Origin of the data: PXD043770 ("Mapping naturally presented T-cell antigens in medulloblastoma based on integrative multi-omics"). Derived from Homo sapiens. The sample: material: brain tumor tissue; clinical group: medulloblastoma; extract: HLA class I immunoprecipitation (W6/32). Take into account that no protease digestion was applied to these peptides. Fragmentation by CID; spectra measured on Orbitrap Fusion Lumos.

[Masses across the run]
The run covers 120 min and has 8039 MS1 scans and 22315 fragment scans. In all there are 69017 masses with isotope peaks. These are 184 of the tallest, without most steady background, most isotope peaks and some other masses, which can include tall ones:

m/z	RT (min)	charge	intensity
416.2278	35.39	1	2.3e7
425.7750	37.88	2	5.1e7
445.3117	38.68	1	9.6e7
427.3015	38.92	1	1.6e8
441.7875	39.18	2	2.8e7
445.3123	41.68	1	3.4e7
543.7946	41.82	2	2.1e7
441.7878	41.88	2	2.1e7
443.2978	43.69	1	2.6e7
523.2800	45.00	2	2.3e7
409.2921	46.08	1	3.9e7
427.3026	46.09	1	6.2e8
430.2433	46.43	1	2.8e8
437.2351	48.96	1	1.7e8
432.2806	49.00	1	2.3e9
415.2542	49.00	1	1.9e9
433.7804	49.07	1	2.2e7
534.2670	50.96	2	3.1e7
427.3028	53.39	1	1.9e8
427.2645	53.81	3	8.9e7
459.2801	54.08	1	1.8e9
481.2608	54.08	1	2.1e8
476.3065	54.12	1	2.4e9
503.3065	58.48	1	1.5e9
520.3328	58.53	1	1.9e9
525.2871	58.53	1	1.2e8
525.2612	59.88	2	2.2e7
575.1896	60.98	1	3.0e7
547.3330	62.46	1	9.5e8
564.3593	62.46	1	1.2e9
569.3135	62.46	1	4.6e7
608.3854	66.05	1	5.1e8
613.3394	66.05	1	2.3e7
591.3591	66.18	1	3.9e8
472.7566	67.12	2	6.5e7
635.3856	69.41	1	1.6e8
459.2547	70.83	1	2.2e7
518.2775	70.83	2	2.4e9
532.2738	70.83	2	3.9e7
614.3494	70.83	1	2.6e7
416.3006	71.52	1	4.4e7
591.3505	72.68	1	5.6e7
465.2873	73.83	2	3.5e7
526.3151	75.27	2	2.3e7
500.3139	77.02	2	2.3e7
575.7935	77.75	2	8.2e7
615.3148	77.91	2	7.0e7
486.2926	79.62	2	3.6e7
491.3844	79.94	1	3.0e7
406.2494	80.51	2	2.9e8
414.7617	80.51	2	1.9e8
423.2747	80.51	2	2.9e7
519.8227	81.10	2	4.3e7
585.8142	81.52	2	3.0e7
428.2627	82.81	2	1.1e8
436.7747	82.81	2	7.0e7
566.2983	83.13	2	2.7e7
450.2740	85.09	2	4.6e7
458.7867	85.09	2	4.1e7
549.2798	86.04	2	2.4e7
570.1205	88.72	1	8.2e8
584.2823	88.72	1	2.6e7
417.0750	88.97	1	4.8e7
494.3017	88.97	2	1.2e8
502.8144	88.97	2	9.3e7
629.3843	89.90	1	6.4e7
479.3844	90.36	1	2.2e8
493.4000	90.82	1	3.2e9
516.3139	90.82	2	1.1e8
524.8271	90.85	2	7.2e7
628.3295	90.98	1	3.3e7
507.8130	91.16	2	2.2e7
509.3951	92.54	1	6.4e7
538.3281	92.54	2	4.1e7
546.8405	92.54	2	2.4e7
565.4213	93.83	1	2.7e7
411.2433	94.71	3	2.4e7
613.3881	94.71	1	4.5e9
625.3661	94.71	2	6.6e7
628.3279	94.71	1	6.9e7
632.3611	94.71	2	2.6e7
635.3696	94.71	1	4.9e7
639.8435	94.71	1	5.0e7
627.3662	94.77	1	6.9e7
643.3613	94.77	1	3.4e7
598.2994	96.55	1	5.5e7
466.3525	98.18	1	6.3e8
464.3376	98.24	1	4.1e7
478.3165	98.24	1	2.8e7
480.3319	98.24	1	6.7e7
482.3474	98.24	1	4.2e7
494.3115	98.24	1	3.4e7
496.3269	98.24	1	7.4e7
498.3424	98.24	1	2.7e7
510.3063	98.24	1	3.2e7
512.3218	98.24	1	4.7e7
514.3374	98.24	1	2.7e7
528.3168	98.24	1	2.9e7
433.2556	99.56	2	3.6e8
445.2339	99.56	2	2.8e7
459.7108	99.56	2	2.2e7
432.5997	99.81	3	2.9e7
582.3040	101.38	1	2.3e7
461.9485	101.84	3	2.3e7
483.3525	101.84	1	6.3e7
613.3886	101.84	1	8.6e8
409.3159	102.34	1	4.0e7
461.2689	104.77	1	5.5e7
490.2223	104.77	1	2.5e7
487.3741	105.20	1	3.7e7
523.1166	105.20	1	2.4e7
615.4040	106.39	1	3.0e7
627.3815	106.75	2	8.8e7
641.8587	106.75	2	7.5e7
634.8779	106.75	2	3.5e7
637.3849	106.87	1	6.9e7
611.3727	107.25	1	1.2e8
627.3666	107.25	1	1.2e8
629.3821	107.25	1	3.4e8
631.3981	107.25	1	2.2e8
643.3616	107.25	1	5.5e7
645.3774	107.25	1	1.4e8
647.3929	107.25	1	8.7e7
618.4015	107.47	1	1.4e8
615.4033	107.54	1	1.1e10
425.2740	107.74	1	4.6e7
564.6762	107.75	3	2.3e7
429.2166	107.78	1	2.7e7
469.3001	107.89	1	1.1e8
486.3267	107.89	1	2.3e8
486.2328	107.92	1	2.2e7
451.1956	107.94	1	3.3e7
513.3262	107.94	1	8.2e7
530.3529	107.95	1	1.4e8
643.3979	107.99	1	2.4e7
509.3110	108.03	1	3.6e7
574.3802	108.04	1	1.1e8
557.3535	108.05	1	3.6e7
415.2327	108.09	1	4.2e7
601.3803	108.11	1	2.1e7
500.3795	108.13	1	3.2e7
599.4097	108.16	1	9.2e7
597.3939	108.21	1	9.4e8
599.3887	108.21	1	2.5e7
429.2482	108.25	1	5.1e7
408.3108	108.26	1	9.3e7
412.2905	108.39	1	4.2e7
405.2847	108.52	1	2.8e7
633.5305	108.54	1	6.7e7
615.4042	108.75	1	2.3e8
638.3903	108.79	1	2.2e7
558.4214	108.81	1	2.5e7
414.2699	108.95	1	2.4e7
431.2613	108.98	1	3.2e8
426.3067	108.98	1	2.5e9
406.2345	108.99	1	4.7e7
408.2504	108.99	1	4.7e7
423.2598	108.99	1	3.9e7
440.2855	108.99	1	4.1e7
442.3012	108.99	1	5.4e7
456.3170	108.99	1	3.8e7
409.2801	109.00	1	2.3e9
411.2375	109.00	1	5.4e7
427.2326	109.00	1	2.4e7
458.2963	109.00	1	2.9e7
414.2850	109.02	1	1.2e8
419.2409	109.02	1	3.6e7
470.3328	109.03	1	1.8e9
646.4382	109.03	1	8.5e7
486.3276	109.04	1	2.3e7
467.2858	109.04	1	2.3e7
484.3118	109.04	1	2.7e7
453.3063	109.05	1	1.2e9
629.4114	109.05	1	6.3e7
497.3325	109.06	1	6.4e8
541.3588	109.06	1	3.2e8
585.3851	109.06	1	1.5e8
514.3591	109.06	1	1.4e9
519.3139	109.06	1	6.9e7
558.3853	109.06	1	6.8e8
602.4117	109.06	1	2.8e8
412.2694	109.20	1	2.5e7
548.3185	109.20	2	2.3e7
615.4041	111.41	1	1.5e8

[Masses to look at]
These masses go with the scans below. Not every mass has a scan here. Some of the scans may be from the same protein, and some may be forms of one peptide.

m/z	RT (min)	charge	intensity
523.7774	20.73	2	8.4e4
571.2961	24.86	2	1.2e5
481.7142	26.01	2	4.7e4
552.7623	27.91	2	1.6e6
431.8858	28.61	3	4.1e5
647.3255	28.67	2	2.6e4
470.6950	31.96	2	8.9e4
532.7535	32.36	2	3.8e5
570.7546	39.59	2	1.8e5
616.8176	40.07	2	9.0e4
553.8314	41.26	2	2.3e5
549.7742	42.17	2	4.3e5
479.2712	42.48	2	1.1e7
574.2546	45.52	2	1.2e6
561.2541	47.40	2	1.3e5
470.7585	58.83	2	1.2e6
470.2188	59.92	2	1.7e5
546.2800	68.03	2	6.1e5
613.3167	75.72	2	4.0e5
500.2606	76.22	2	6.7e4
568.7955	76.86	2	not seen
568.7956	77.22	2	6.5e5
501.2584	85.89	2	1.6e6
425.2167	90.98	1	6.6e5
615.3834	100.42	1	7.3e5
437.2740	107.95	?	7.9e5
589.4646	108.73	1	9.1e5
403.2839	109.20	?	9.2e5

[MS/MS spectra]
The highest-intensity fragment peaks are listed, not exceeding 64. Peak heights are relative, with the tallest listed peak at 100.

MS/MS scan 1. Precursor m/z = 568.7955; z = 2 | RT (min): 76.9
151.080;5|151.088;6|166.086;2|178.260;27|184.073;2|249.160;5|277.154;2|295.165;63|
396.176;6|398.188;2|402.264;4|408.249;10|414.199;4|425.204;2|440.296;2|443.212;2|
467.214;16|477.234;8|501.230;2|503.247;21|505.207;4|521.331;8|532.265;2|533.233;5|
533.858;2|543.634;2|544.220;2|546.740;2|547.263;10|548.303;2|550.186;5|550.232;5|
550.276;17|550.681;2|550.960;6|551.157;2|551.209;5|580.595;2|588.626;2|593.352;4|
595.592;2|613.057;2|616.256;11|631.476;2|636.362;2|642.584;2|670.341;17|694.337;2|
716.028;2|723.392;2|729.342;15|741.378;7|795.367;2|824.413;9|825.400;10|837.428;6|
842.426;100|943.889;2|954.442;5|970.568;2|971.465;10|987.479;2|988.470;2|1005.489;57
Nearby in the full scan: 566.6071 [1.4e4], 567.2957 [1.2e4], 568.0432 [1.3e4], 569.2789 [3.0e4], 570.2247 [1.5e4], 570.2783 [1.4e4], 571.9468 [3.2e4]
Plausible peptides:
1. AEVNSDLIYI (confidence 99%)
Source protein: Coagulation factor XIII A chain (F13A1, P00488)
Labelled peaks:
b8: 842.43
y2: 295.17
b9: 1005.49
b7: 729.34
b6: 616.26
b8-NH3: 825.40
y3: 408.25
b8-H2O: 824.41
y4: 521.33
y7: 837.43
b4: 414.20
y5: 636.36
b9-NH3: 988.47
b5: 501.23
b9-H2O: 987.48
y6: 723.39
y2-H2O: 277.15

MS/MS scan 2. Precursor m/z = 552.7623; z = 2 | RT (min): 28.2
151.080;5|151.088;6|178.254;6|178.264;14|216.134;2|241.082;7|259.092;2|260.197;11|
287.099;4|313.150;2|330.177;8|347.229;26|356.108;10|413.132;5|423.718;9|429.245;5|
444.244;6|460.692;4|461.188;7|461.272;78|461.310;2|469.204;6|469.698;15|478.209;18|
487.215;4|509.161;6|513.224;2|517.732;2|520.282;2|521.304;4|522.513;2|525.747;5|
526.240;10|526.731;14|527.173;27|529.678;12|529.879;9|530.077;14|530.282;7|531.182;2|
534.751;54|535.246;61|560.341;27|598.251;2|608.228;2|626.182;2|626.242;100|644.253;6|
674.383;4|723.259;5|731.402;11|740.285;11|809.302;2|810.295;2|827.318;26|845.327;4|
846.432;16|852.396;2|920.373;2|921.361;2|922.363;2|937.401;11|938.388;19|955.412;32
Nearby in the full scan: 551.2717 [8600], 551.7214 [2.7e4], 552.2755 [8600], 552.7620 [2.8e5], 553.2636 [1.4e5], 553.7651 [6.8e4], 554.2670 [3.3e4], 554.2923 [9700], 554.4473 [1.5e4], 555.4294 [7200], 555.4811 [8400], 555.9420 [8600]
Plausible peptides:
1. EEDGNVNSKL (confidence 99%)
Source protein: Coagulation factor XIII A chain (F13A1, P00488)
Labelled peaks:
b6-H2O: 626.24
y4: 461.27
b9-H2O: 955.41
y5: 560.34
b5-H2O: 527.17
b8-H2O: 827.32
y3: 347.23
b9-H2O 2+: 478.21
y8: 846.43
y2: 260.20
b7-H2O: 740.29
y7: 731.40
b3-H2O: 356.11
y8 2+: 423.72
int(NSK): 330.18
b2-H2O: 241.08
b6: 644.25
y4-NH3: 444.24
int(VNSK): 429.25
b4-H2O: 413.13
y6: 674.38
b9 2+: 487.22
int(DGN): 287.10
b8: 845.33
b2: 259.09
int(SK): 216.13

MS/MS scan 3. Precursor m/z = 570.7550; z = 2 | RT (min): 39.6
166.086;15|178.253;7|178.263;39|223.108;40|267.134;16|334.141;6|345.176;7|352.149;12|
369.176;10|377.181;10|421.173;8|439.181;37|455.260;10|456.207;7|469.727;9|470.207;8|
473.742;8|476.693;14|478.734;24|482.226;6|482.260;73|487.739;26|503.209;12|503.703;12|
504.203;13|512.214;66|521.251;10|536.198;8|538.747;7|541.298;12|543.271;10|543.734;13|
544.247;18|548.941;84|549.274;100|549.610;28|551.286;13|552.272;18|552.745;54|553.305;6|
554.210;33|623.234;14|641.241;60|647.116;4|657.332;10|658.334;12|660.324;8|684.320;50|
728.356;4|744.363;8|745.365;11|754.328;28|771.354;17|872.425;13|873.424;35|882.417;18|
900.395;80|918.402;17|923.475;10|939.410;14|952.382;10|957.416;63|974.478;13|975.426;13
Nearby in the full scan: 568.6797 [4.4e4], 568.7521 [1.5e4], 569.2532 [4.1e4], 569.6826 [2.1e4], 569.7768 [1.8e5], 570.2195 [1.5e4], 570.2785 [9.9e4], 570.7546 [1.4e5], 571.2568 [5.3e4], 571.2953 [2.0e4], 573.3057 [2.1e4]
Plausible peptides:
1. EEKISDSEGF (confidence 99%)
Source protein: Splicing factor, proline- and glutamine-rich (SFPQ, P23246)
Labelled peaks:
b8-H2O: 900.40
b4-H2O: 482.26
b9-H2O: 957.42
y6: 641.24
b6-H2O: 684.32
y2: 223.11
y4: 439.18
y5: 554.21
y7: 754.33
y8: 882.42
b8: 918.40
b7-H2O: 771.35
y1: 166.09
y6-H2O: 623.23
b9: 975.43
y3: 352.15
b3-H2O: 369.18
y4-H2O: 421.17
y5-H2O: 536.20
y3-H2O: 334.14
Further peaks fit a co-eluting peptide: SEGNRISGATF, charge 2, m/z 569.78; its peaks: y2 267.13, y5 482.23, b5 544.25, b6 657.33, b7 744.36, b9 872.43

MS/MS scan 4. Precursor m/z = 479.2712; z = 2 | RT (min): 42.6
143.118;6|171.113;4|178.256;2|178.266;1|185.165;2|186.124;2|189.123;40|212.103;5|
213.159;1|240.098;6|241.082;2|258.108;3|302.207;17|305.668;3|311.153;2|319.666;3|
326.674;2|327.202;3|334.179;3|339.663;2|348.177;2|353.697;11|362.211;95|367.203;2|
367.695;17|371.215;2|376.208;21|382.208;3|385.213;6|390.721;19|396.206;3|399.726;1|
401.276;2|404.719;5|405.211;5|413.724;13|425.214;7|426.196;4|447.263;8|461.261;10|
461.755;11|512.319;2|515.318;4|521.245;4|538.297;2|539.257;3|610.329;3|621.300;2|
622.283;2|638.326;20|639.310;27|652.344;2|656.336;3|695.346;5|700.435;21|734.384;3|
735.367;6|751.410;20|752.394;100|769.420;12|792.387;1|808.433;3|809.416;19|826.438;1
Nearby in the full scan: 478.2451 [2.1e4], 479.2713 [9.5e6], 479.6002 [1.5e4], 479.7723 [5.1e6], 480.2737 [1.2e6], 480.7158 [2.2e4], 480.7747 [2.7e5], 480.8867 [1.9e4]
Plausible peptides:
1. QEGKNVIGL (confidence 99%)
Source protein: Transgelin-2 (TAGLN2, P37802)
Labelled peaks:
b7-NH3: 752.39
y2: 189.12
b6-NH3: 639.31
b7-H2O 2+: 376.21
y7: 700.44
b6-H2O: 638.33
b7-H2O: 751.41
b8-NH3: 809.42
y3: 302.21
b8 2+: 413.72
b7: 769.42
b4-H2O: 425.21
b7 2+: 385.21
b2-H2O: 240.10
b8-NH3 2+: 405.21
b8-H2O 2+: 404.72
y5: 515.32
y2-H2O: 171.11
b4-NH3: 426.20
b2: 258.11
b6: 656.34
b8-H2O: 808.43
b5-H2O: 539.26
int(NVI): 327.20
b6-H2O 2+: 319.67
int(GK): 186.12
b2-NH3: 241.08
int(VI-CO): 185.17
y4: 401.28
int(VI): 213.16
b8: 826.44

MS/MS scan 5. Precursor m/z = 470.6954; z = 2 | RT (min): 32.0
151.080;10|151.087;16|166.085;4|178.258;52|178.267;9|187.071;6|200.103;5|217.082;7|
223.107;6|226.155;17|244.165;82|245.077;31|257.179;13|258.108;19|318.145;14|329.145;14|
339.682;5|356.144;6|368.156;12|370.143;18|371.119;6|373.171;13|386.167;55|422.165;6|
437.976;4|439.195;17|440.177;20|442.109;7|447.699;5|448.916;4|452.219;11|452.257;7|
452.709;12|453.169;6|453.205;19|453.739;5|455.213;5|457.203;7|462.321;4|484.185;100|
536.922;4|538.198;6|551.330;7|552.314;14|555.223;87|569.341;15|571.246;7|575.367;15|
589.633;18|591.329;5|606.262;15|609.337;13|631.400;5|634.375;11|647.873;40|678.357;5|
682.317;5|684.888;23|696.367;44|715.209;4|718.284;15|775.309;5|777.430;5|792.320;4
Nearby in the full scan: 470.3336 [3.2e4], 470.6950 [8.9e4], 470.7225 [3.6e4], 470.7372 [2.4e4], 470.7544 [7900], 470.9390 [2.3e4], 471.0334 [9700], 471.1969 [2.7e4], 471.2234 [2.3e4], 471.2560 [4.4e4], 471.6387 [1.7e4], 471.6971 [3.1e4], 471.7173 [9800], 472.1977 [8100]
Plausible peptides:
1. GEAQANM(ox)GF (confidence 99%)
Source protein: GTP-binding protein 2 (GTPBP2, Q9BX10)
Labelled peaks:
y4: 484.19
y5: 555.22
b4: 386.17
b5-NH3: 440.18
b3: 258.11
y3: 370.14
b5-H2O: 439.20
b7: 718.28
int(EAQ): 329.15
b4-H2O: 368.16
b6: 571.25
b5: 457.20
y5-NH3: 538.20
b2: 187.07
y2: 223.11
b8: 775.31
y1: 166.09

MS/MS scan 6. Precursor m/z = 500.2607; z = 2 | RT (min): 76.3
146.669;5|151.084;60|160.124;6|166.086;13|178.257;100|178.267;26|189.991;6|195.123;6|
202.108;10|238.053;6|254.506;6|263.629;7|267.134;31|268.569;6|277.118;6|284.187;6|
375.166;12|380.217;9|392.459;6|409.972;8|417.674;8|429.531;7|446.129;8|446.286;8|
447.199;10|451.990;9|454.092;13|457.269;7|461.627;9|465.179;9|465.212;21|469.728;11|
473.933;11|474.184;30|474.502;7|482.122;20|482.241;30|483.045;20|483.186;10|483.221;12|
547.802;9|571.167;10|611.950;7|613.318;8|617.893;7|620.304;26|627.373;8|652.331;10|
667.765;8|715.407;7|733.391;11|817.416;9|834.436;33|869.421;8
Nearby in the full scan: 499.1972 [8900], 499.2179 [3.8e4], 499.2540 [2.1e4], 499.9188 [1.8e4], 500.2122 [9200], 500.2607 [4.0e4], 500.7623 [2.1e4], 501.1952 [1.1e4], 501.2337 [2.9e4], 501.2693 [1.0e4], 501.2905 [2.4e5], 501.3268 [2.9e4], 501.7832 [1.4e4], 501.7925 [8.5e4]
Plausible peptides:
1. AYLSANITF (confidence 99%)
Source protein: Coagulation factor XIII A chain (F13A1, P00488)
Labelled peaks:
b8: 834.44
y2: 267.13
b6: 620.30
y1: 166.09
b7: 733.39
y6: 652.33
b8-NH3: 817.42
y3: 380.22

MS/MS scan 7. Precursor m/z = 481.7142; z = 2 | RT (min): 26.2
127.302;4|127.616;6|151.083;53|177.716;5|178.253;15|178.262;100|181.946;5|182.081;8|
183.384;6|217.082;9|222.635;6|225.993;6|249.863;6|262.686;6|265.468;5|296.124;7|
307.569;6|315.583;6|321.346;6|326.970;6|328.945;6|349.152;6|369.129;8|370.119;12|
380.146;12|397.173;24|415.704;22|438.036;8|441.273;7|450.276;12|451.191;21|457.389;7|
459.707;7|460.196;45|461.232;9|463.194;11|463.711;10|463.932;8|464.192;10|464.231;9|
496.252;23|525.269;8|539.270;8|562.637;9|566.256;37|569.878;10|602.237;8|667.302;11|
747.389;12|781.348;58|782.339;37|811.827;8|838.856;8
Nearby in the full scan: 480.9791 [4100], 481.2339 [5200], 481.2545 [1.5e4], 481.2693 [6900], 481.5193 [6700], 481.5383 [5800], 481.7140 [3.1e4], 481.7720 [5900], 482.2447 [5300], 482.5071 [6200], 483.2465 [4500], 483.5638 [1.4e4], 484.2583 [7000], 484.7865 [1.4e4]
Plausible peptides:
1. HEAEVTNY (confidence 85%)
2. something else (confidence 15%)
Source protein: A-kinase anchor protein 9 (AKAP9, Q99996)
Labelled peaks:
b7: 781.35
b5: 566.26
y3: 397.17
y3-NH3: 380.15
b6: 667.30
y1: 182.08
y2: 296.12

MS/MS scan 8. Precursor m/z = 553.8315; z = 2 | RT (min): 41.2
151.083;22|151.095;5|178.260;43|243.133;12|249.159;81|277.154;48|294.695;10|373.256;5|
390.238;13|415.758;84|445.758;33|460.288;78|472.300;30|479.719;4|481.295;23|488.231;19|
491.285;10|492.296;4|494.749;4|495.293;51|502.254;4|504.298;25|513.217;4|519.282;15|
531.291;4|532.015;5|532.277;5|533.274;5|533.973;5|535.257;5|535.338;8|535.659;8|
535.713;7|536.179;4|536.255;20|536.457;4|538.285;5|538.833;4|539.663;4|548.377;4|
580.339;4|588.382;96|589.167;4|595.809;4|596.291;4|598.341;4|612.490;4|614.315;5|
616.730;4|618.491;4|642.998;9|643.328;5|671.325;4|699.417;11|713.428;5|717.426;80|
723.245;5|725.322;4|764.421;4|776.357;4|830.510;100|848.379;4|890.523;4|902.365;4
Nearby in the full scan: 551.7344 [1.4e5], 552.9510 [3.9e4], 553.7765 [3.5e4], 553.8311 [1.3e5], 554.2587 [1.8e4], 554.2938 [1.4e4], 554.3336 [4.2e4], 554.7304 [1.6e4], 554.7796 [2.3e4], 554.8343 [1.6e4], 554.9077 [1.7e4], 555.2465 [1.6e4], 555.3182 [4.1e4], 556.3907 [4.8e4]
Plausible peptides:
1. YLLEKSRVV (confidence 85%)
2. YLIEKSRVV (confidence 15%)
Source protein: Unconventional myosin-Ib (MYO1B, O43795) (or a close relative)
Labelled peaks for the leading candidate:
y7: 830.51
y5: 588.38
y7 2+: 415.76
a2: 249.16
y6: 717.43
y4: 460.29
b8 2+: 495.29
b2: 277.15
b7 2+: 445.76
y8 2+: 472.30
b4: 519.28
b3: 390.24
int(LE): 243.13
y6-H2O: 699.42
y5 2+: 294.70
a4: 491.29
y3: 373.26

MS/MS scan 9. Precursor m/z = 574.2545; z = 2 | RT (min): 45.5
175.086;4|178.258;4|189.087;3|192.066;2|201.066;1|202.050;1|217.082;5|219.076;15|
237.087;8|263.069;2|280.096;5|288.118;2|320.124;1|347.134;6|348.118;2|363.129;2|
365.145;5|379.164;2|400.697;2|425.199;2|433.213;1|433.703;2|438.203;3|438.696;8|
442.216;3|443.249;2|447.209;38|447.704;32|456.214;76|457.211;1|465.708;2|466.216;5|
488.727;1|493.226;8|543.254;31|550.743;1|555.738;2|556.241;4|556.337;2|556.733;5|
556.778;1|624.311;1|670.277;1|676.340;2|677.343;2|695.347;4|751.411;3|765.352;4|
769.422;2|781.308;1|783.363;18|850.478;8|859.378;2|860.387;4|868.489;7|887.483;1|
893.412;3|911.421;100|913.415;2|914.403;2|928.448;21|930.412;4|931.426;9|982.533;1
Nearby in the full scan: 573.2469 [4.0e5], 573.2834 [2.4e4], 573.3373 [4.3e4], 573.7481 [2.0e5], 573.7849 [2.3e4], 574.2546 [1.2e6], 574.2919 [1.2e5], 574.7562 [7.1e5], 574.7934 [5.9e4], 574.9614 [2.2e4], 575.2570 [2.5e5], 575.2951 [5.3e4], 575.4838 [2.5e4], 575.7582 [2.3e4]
Plausible peptides:
1. SEAGSHTLQSM (confidence 99%)
Source protein: HLA class I histocompatibility antigen, B alpha chain (HLA-B, P01889)
Labelled peaks:
b9: 911.42
b9 2+: 456.21
b9-H2O 2+: 447.21
b9-NH3 2+: 447.70
b8: 783.36
y2-H2O: 219.08
y9: 931.43
y2: 237.09
y3-H2O: 347.13
y3: 365.15
b2: 217.08
y9 2+: 466.22
y8: 860.39
b8-H2O: 765.35
b9-H2O: 893.41
a2: 189.09
y9-H2O: 913.42
y9-NH3: 914.40
b3: 288.12
y3-NH3: 348.12
b7: 670.28
y9-H2O 2+: 457.21

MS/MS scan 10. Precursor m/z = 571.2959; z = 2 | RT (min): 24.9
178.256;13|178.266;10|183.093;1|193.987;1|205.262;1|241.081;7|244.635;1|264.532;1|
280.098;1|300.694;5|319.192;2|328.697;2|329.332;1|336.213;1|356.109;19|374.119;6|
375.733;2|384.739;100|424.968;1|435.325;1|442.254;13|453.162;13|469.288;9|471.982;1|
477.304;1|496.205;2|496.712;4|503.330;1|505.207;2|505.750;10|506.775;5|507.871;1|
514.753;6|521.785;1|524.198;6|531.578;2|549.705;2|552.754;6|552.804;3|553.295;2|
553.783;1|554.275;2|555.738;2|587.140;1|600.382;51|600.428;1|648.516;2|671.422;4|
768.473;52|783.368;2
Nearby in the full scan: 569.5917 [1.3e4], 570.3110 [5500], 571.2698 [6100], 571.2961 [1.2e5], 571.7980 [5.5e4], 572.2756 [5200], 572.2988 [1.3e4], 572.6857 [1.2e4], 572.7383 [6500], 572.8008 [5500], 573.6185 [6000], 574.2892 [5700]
Plausible peptides:
1. EEDPAPSRKI (confidence 99%)
Source protein: Neurabin-2 (PPP1R9B, Q96SB3)
Labelled peaks:
y7 2+: 384.74
y7: 768.47
y5: 600.38
b3-H2O: 356.11
b4-H2O: 453.16
y8 2+: 442.25
b9 2+: 505.75
int(PSRK): 469.29
b2-H2O: 241.08
b5-H2O: 524.20
b3: 374.12
y9 2+: 506.78
y5 2+: 300.69
y6: 671.42
y7-H2O 2+: 375.73
y6 2+: 336.21
y4: 503.33

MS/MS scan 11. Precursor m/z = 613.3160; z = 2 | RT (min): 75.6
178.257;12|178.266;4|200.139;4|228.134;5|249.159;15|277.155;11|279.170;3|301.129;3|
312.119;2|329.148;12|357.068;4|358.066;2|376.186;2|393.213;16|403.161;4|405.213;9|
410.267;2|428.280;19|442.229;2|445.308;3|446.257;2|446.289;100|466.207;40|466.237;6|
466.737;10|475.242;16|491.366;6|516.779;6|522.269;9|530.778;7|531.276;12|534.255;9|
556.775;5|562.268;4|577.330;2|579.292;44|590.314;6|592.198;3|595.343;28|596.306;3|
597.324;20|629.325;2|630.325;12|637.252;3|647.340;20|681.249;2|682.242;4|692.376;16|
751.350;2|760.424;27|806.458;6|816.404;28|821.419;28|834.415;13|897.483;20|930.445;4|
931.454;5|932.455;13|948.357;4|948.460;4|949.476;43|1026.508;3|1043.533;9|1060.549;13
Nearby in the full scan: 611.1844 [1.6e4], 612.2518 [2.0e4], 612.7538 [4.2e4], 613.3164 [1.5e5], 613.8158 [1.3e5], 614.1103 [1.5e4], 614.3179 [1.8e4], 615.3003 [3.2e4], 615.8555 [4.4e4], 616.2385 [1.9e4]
Plausible peptides:
1. LYQEIIHYF (confidence 99%)
Source protein: Dedicator of cytokinesis protein 1 (DOCK1, Q14185)
Labelled peaks:
y4: 579.29
y7: 949.48
y3: 466.21
y6: 821.42
b6: 760.42
b5: 647.34
b7: 897.48
y5: 692.38
y7 2+: 475.24
a2: 249.16
y7-NH3: 932.46
b8: 1060.55
y2: 329.15
b2: 277.16
b4: 534.26
b3: 405.21
b8 2+: 530.78
y7-H2O 2+: 466.24
y8 2+: 556.78
int(HY): 301.13
b5-H2O: 629.33

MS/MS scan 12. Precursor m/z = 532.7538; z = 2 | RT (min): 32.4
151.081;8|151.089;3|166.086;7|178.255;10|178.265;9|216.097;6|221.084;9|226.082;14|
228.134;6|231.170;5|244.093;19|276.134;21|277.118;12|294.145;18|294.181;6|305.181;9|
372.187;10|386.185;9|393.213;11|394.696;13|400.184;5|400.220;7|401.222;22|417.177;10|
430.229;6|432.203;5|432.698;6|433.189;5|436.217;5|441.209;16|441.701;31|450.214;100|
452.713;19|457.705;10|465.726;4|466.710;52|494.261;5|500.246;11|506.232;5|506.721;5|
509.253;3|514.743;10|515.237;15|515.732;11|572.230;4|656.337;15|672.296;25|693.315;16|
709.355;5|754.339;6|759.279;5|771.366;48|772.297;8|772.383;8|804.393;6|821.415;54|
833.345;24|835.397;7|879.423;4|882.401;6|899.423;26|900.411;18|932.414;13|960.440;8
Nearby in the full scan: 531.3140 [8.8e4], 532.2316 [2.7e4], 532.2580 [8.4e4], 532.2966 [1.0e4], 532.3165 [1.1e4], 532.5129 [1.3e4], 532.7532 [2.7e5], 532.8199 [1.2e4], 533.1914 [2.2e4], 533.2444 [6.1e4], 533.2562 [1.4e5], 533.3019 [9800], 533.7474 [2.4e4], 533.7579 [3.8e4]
Plausible peptides:
1. NEKQGDVQF (confidence 99%)
Source protein: Ethanolamine kinase 1 (ETNK1, Q9HBU6)
Labelled peaks:
b8 2+: 450.21
y7: 821.42
b7: 771.37
b8-NH3 2+: 441.70
b8: 899.42
b6: 672.30
y2-H2O: 276.13
b2: 244.09
y2: 294.15
y6: 693.32
b8-H2O 2+: 441.21
b2-H2O: 226.08
y2-NH3: 277.12
b4: 500.25
y3: 393.21
b3: 372.19
b7 2+: 386.19
y1: 166.09
b8-NH3: 882.40
int(VQ): 228.13
b7-NH3: 754.34
a2: 216.10
y7-NH3: 804.39
int(QGDV): 400.18

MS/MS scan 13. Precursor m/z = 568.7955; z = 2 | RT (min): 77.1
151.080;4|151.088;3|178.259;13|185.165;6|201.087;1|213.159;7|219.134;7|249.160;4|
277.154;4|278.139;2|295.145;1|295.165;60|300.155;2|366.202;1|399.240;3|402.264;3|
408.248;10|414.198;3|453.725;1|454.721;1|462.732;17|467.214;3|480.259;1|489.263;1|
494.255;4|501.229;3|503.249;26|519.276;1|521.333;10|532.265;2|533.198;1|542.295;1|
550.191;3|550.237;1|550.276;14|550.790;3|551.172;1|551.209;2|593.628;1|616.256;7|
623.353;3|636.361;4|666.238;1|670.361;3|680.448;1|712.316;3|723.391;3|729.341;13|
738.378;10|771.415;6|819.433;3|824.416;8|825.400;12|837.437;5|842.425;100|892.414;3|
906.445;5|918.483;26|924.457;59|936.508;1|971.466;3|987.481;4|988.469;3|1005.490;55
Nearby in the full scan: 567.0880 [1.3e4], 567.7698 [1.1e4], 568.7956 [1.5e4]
The same precursor as scan 1 and at about the same time. The peaks in common include that scan's b8, b9, y2, y3, y4, y5, y6 and y7.
Plausible peptides:
1. AEVNSDLIYI (confidence 99%)
Source protein: Coagulation factor XIII A chain (F13A1, P00488)
Labelled peaks:
b8: 842.43
y2: 295.17
b9: 1005.49
y8-H2O: 918.48
b7: 729.34
b8-NH3: 825.40
y3: 408.25
y4: 521.33
b8-H2O: 824.42
b6: 616.26
y7: 837.44
y5: 636.36
b9-H2O: 987.48
y2-H2O: 277.15
y6: 723.39
b5: 501.23
b4: 414.20
b9-NH3: 988.47
b7-NH3: 712.32
b3: 300.16
y8: 936.51
b2: 201.09
Further peaks fit a co-eluting peptide: VLWDRTFSL, charge 2, m/z 568.81; its peaks: b2 213.16, y2 219.13, y3 366.20, b3 399.24, y5 623.35, y6 738.38, b6 771.42, y7 924.46

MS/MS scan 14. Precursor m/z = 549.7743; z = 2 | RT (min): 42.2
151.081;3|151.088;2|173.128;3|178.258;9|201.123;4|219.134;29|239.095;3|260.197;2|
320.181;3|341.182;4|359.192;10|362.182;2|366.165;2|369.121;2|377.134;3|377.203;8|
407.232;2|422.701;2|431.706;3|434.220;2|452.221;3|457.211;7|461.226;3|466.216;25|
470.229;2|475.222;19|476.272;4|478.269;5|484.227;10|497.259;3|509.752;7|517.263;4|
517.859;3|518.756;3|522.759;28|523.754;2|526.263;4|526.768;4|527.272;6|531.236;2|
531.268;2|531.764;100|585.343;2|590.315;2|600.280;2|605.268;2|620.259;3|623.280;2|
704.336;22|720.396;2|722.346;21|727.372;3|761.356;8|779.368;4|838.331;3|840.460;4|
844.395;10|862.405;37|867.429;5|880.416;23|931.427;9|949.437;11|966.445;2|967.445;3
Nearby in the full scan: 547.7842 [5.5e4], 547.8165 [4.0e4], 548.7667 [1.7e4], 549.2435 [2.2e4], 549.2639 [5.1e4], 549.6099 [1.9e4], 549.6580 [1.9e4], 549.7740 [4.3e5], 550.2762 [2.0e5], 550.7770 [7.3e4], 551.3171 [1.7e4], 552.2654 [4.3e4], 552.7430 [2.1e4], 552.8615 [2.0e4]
Plausible peptides:
1. EEIHNVGTSL (confidence 99%)
Source protein: Transmembrane protein 150C (TMEM150C, B9EJG8)
Labelled peaks:
b8-H2O: 862.41
y2: 219.13
b8: 880.42
b6-H2O: 704.34
b6: 722.35
b9-H2O 2+: 475.22
b9-H2O: 949.44
y4-H2O: 359.19
b9 2+: 484.23
y4: 377.20
b7-H2O: 761.36
b7: 779.37
y2-H2O: 201.12
y8: 840.46
y5: 476.27
b8-H2O 2+: 431.71
y7: 727.37
b9: 967.45
y3: 320.18
b5-H2O: 605.27
y6: 590.32
b5: 623.28

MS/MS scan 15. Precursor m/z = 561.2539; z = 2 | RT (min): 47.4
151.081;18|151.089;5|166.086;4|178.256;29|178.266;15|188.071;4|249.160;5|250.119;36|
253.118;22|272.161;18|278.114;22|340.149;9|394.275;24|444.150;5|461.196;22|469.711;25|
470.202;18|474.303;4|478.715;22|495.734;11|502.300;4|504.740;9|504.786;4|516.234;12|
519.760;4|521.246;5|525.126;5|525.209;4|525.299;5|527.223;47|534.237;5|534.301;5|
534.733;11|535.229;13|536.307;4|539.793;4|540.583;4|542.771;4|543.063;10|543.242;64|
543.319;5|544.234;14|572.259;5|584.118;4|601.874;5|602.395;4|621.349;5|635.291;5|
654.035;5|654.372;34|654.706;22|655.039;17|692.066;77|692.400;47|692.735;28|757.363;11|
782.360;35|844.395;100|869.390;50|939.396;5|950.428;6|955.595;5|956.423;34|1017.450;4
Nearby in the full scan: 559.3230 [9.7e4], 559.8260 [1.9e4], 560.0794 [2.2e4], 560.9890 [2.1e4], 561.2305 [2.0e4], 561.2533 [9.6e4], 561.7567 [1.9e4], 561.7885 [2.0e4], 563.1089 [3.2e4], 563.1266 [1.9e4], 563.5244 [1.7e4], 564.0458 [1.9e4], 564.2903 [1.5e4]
Plausible peptides:
1. NYSRNFSSF (confidence 99%)
Source protein: PDZ domain-containing protein 2 (PDZD2, O15018)
Labelled peaks:
y7: 844.40
b7: 869.39
a2: 250.12
b6: 782.36
b8: 956.42
b8-H2O 2+: 469.71
y2: 253.12
b2: 278.11
b8 2+: 478.72
b8-NH3 2+: 470.20
y6: 757.36
y3: 340.15
b8-NH3: 939.40
b5: 635.29
b4: 521.25
y1: 166.09

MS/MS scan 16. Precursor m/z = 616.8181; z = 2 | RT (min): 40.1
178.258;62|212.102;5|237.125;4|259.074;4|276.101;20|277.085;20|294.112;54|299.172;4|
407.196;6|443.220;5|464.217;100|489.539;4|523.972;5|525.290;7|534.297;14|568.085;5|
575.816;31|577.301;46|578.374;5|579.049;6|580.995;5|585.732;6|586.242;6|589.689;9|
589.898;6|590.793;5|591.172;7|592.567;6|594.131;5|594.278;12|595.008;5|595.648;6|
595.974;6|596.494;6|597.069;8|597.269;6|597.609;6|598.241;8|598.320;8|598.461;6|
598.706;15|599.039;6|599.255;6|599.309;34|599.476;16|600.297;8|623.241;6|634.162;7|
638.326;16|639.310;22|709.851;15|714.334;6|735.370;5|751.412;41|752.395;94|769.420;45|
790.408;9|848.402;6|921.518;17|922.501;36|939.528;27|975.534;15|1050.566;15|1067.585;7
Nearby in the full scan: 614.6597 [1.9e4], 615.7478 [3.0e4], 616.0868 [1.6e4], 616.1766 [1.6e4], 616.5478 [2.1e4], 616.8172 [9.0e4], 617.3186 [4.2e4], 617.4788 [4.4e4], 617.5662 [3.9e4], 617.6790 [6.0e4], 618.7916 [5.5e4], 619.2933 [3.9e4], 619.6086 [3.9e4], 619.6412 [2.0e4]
Against scan 4, this peptide measures about 275.09 Da heavier. Recurring here: scan 4's b7. Shifted by that mass: scan 4's y2 to 464.22 (y4 here), y3 to 577.30 (y5 here), y5 to 790.41 (y7 here), y7 to 975.53 (y9 here).
Plausible peptides:
1. QEGKNVIGLQM(ox) (confidence 99%)
Source protein: Transgelin-2 (TAGLN2, P37802)
Labelled peaks:
y4: 464.22
b7-NH3: 752.40
y2: 294.11
y5: 577.30
b7: 769.42
b7-H2O: 751.41
b9-NH3: 922.50
b9: 939.53
b6-NH3: 639.31
y2-NH3: 277.09
y2-H2O: 276.10
b9-H2O: 921.52
b6-H2O: 638.33
y9: 975.53
b10-NH3: 1050.57
b10 2+: 534.30
y7: 790.41
b10: 1067.59
b10-H2O 2+: 525.29
y3: 407.20
b4: 443.22
int(GLQ): 299.17

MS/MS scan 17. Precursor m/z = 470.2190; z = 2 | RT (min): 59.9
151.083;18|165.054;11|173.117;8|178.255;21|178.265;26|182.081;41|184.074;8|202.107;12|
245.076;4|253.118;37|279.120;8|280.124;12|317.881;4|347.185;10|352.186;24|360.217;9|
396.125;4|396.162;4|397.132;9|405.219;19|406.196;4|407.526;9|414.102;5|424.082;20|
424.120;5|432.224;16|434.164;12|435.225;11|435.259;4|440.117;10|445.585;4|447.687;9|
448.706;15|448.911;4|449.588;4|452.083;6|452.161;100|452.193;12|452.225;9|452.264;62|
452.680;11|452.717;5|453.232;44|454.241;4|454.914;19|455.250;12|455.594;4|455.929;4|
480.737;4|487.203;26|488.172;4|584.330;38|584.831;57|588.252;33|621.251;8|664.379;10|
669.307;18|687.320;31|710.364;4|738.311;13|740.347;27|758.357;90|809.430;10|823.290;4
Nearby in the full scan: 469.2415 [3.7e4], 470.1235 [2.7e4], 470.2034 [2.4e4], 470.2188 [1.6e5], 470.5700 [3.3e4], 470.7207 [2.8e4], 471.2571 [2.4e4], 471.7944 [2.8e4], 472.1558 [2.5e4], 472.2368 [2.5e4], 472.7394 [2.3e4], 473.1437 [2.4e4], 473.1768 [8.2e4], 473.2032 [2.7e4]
Plausible peptides:
1. DEELTVAY (confidence 99%)
Source protein: Histone-lysine N-methyltransferase SETD7 (SETD7, Q8WTS6)
Labelled peaks:
b7: 758.36
y4: 453.23
y1: 182.08
y2: 253.12
b5: 588.25
b6: 687.32
b7-H2O: 740.35
b4: 487.20
y3: 352.19
b6-H2O: 669.31
y4-H2O: 435.23
b2: 245.08

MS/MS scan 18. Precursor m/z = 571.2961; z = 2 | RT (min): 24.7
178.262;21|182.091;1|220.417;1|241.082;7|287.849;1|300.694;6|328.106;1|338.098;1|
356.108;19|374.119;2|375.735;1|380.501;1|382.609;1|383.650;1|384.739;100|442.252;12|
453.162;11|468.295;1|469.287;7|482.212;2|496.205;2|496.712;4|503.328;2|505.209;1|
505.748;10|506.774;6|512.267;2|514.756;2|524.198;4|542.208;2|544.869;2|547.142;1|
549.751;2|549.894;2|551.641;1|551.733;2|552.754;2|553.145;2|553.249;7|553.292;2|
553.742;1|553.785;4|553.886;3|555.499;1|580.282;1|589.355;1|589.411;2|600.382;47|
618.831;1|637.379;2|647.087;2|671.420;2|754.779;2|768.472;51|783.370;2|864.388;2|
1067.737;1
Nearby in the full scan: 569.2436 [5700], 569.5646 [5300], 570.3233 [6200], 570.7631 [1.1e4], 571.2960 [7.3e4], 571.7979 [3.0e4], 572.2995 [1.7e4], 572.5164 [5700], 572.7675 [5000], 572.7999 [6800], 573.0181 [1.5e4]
Same precursor as scan 10 and at about the same time. The peaks in common include that scan's y4, y5, y5 2+, y6, y7, y7 2+, y8 2+ and y9 2+.
Plausible peptides:
1. EEDPAPSRKI (confidence 99%)
Source protein: Neurabin-2 (PPP1R9B, Q96SB3)
Labelled peaks:
y7 2+: 384.74
y7: 768.47
y5: 600.38
b3-H2O: 356.11
y8 2+: 442.25
b4-H2O: 453.16
b9 2+: 505.75
b2-H2O: 241.08
int(PSRK): 469.29
y9 2+: 506.77
y5 2+: 300.69
b5-H2O: 524.20
b5: 542.21
b3: 374.12
y6: 671.42
int(PAPSRK): 637.38
b8-H2O: 864.39
y4: 503.33
y7-H2O 2+: 375.74

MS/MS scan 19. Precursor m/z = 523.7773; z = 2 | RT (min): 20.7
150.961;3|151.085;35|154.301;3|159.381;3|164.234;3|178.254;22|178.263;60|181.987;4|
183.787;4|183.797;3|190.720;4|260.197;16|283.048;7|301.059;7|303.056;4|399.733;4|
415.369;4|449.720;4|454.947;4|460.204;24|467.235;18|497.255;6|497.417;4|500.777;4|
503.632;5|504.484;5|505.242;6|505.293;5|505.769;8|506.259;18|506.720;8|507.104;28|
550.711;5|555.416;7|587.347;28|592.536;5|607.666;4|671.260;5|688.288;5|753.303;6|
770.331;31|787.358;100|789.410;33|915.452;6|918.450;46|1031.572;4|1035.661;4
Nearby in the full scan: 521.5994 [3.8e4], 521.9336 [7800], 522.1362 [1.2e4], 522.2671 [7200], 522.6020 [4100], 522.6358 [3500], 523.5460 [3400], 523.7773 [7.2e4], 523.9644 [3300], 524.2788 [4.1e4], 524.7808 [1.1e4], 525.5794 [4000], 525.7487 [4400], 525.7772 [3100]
Plausible peptides:
1. KESDNNVKL (confidence 99%)
Source protein: Coatomer subunit beta (COPB1, P53618)
Labelled peaks:
b7: 787.36
y8: 918.45
y7: 789.41
b7-NH3: 770.33
y5: 587.35
b4: 460.20
y2: 260.20
b8: 915.45
b6: 688.29
b6-NH3: 671.26
b8-NH3 2+: 449.72

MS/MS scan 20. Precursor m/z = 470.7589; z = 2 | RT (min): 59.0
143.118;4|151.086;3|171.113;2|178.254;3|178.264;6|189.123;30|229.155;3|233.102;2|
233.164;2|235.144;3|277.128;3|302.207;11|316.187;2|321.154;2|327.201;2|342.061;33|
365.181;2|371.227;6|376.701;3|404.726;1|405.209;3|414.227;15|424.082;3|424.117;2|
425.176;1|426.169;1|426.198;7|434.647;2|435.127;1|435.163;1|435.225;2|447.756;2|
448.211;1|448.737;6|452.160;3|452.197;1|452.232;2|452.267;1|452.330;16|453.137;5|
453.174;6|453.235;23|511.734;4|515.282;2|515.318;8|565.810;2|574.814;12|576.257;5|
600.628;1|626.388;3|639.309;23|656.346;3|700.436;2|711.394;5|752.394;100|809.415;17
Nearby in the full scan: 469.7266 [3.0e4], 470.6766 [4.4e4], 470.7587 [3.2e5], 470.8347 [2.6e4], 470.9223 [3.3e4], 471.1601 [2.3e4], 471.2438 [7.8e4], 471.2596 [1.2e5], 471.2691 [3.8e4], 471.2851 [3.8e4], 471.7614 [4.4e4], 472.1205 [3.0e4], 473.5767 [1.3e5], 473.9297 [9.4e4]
Relative to scan 4, the neutral mass is about 17.02 Da lighter. Shared peaks include scan 4's y2, y3, y5 and y7. Moved by the same mass, divided by the ion's charge: scan 4's b6 to 639.31, b7 to 752.39, b7 2+ to 376.70, b8 to 809.42, b8 2+ to 405.21.
Plausible peptides:
1. (pyro)-QEGKNVIGL (confidence 99%)
Source protein: Transgelin-2 (TAGLN2, P37802)
Labelled peaks:
b7: 752.39
y2: 189.12
b6: 639.31
b8: 809.42
y3: 302.21
y5: 515.32
b4: 426.20
b8 2+: 405.21
b7 2+: 376.70
y6-NH3: 626.39
int(NVI): 327.20
y2-H2O: 171.11
y7: 700.44

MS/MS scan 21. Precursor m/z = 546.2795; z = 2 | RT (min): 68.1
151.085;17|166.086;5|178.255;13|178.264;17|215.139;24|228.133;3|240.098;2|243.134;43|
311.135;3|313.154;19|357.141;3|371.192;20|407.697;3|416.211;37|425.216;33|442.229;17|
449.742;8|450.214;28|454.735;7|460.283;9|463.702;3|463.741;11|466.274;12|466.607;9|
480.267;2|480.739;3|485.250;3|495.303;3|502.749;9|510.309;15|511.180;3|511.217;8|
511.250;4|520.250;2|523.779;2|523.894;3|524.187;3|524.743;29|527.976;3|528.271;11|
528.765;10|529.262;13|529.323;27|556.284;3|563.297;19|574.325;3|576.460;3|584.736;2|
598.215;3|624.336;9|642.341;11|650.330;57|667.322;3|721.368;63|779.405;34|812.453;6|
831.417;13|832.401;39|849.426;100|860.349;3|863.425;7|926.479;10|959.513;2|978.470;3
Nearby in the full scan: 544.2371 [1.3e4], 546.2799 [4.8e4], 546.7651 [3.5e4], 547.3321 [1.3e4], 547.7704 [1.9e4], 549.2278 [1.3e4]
Plausible peptides:
1. LEQASLHFF (confidence 99%)
Source protein: Coagulation factor XIII A chain (F13A1, P00488)
Labelled peaks:
y7: 849.43
y6: 721.37
y5: 650.33
b2: 243.13
y7-NH3: 832.40
y7-H2O 2+: 416.21
b7: 779.41
y7 2+: 425.22
y3: 450.21
a2: 215.14
b3: 371.19
y2: 313.15
y4: 563.30
b4: 442.23
y7-H2O: 831.42
b5: 529.26
b8 2+: 463.74
b6: 642.34
b8: 926.48
b6-H2O: 624.34
b8-H2O 2+: 454.74
y1: 166.09
b5-H2O: 511.25
int(SLHF): 485.25
y8: 978.47

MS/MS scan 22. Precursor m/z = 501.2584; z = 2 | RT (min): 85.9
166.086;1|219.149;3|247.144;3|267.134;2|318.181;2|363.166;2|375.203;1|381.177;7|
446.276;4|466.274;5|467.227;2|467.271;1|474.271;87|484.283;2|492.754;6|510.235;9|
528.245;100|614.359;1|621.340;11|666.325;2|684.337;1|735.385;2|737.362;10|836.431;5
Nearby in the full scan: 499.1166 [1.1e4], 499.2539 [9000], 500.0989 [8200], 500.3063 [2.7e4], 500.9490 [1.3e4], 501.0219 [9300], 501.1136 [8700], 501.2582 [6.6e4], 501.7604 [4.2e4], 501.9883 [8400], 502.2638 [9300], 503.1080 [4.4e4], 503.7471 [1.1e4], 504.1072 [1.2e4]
Plausible peptides:
1. VFAGVFNTF (confidence 99%)
Source protein: Coagulation factor XIII A chain (F13A1, P00488)
Labelled peaks:
y4: 528.25
b5: 474.27
b6: 621.34
y7-H2O: 737.36
y4-H2O: 510.24
y3: 381.18
b8: 836.43
a5: 446.28
a2: 219.15
b2: 247.14
y3-H2O: 363.17
b7: 735.39
b3: 318.18
y6-H2O: 666.33
y2: 267.13
b4: 375.20
y6: 684.34
y1: 166.09

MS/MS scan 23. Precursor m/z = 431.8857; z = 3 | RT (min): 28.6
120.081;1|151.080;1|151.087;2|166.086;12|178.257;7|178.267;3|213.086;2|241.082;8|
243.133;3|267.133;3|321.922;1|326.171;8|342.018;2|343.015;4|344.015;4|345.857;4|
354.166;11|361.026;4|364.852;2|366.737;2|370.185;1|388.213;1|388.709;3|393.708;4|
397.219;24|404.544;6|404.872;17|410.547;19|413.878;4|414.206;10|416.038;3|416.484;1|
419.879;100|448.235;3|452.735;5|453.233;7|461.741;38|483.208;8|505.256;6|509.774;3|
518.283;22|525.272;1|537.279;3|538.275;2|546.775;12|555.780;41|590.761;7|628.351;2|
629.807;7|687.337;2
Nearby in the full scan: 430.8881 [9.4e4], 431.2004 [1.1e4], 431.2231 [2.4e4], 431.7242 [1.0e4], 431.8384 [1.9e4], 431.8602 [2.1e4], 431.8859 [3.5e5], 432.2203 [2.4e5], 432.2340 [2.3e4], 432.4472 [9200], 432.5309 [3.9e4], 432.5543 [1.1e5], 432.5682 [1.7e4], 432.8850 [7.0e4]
Plausible peptides:
1. EEIEKQRNTF (confidence 99%)
Source protein: A-kinase anchor protein 9 (AKAP9, Q99996)
Labelled peaks:
b9-H2O 2+: 555.78
y7 2+: 461.74
y6 2+: 397.22
y8 2+: 518.28
y1: 166.09
b3-H2O: 354.17
b4-H2O: 483.21
b2-H2O: 241.08
b8-H2O 2+: 505.26
y7-H2O 2+: 452.74
y8 3+: 345.86
b7-H2O 2+: 448.24
int(EI): 243.13
y6-NH3 2+: 388.71
y2: 267.13
y4: 537.28
y8-NH3 2+: 509.77
b6-H2O 2+: 370.19
y6-H2O 2+: 388.21
immonium F: 120.08

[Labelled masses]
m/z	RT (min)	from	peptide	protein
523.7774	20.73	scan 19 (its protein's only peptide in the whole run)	KESDNNVKL	COPB1 (rests on one peptide)
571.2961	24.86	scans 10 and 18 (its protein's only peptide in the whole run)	EEDPAPSRKI	PPP1R9B (rests on one peptide)
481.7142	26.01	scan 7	HEAEVTNY	AKAP9
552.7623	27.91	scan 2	EEDGNVNSKL	F13A1
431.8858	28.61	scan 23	EEIEKQRNTF	AKAP9
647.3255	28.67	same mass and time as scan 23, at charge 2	EEIEKQRNTF	AKAP9
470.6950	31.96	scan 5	GEAQANM(ox)GF	GTPBP2
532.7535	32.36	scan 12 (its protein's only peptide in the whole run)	NEKQGDVQF	ETNK1 (rests on one peptide)
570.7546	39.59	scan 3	EEKISDSEGF	SFPQ
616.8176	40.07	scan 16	QEGKNVIGLQM(ox)	TAGLN2
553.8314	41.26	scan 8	YLLEKSRVV	MYO1B (or a close relative)
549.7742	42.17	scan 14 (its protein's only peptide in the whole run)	EEIHNVGTSL	TMEM150C (rests on one peptide)
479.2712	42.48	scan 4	QEGKNVIGL	TAGLN2
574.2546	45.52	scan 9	SEAGSHTLQSM	HLA-B
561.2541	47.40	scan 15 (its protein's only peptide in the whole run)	NYSRNFSSF	PDZD2 (rests on one peptide)
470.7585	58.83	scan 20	(pyro)-QEGKNVIGL	TAGLN2
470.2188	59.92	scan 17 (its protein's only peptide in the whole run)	DEELTVAY	SETD7 (rests on one peptide)
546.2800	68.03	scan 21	LEQASLHFF	F13A1
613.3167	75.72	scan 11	LYQEIIHYF	DOCK1
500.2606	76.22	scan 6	AYLSANITF	F13A1
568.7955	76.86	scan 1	AEVNSDLIYI	F13A1
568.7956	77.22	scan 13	AEVNSDLIYI	F13A1
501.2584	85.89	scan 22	VFAGVFNTF	F13A1
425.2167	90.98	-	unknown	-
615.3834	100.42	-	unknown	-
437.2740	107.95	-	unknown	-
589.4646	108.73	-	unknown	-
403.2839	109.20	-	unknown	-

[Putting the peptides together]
- Scans 1, 2, 6, 13, 21 and 22: 5 peptides of Coagulation factor XIII A chain (F13A1, P00488). These scans cover residues 317-325, 356-365, 434-443, 552-560 and 600-608 of its 732 residues.
- Scans 4, 16 and 20: 2 peptides of Transgelin-2 (TAGLN2, P37802). These scans cover residues 168-178 of its 199 residues.
- Scans 7 and 23: 2 peptides of A-kinase anchor protein 9 (AKAP9, Q99996). These scans cover residues 589-596 and 841-850 of its 3907 residues.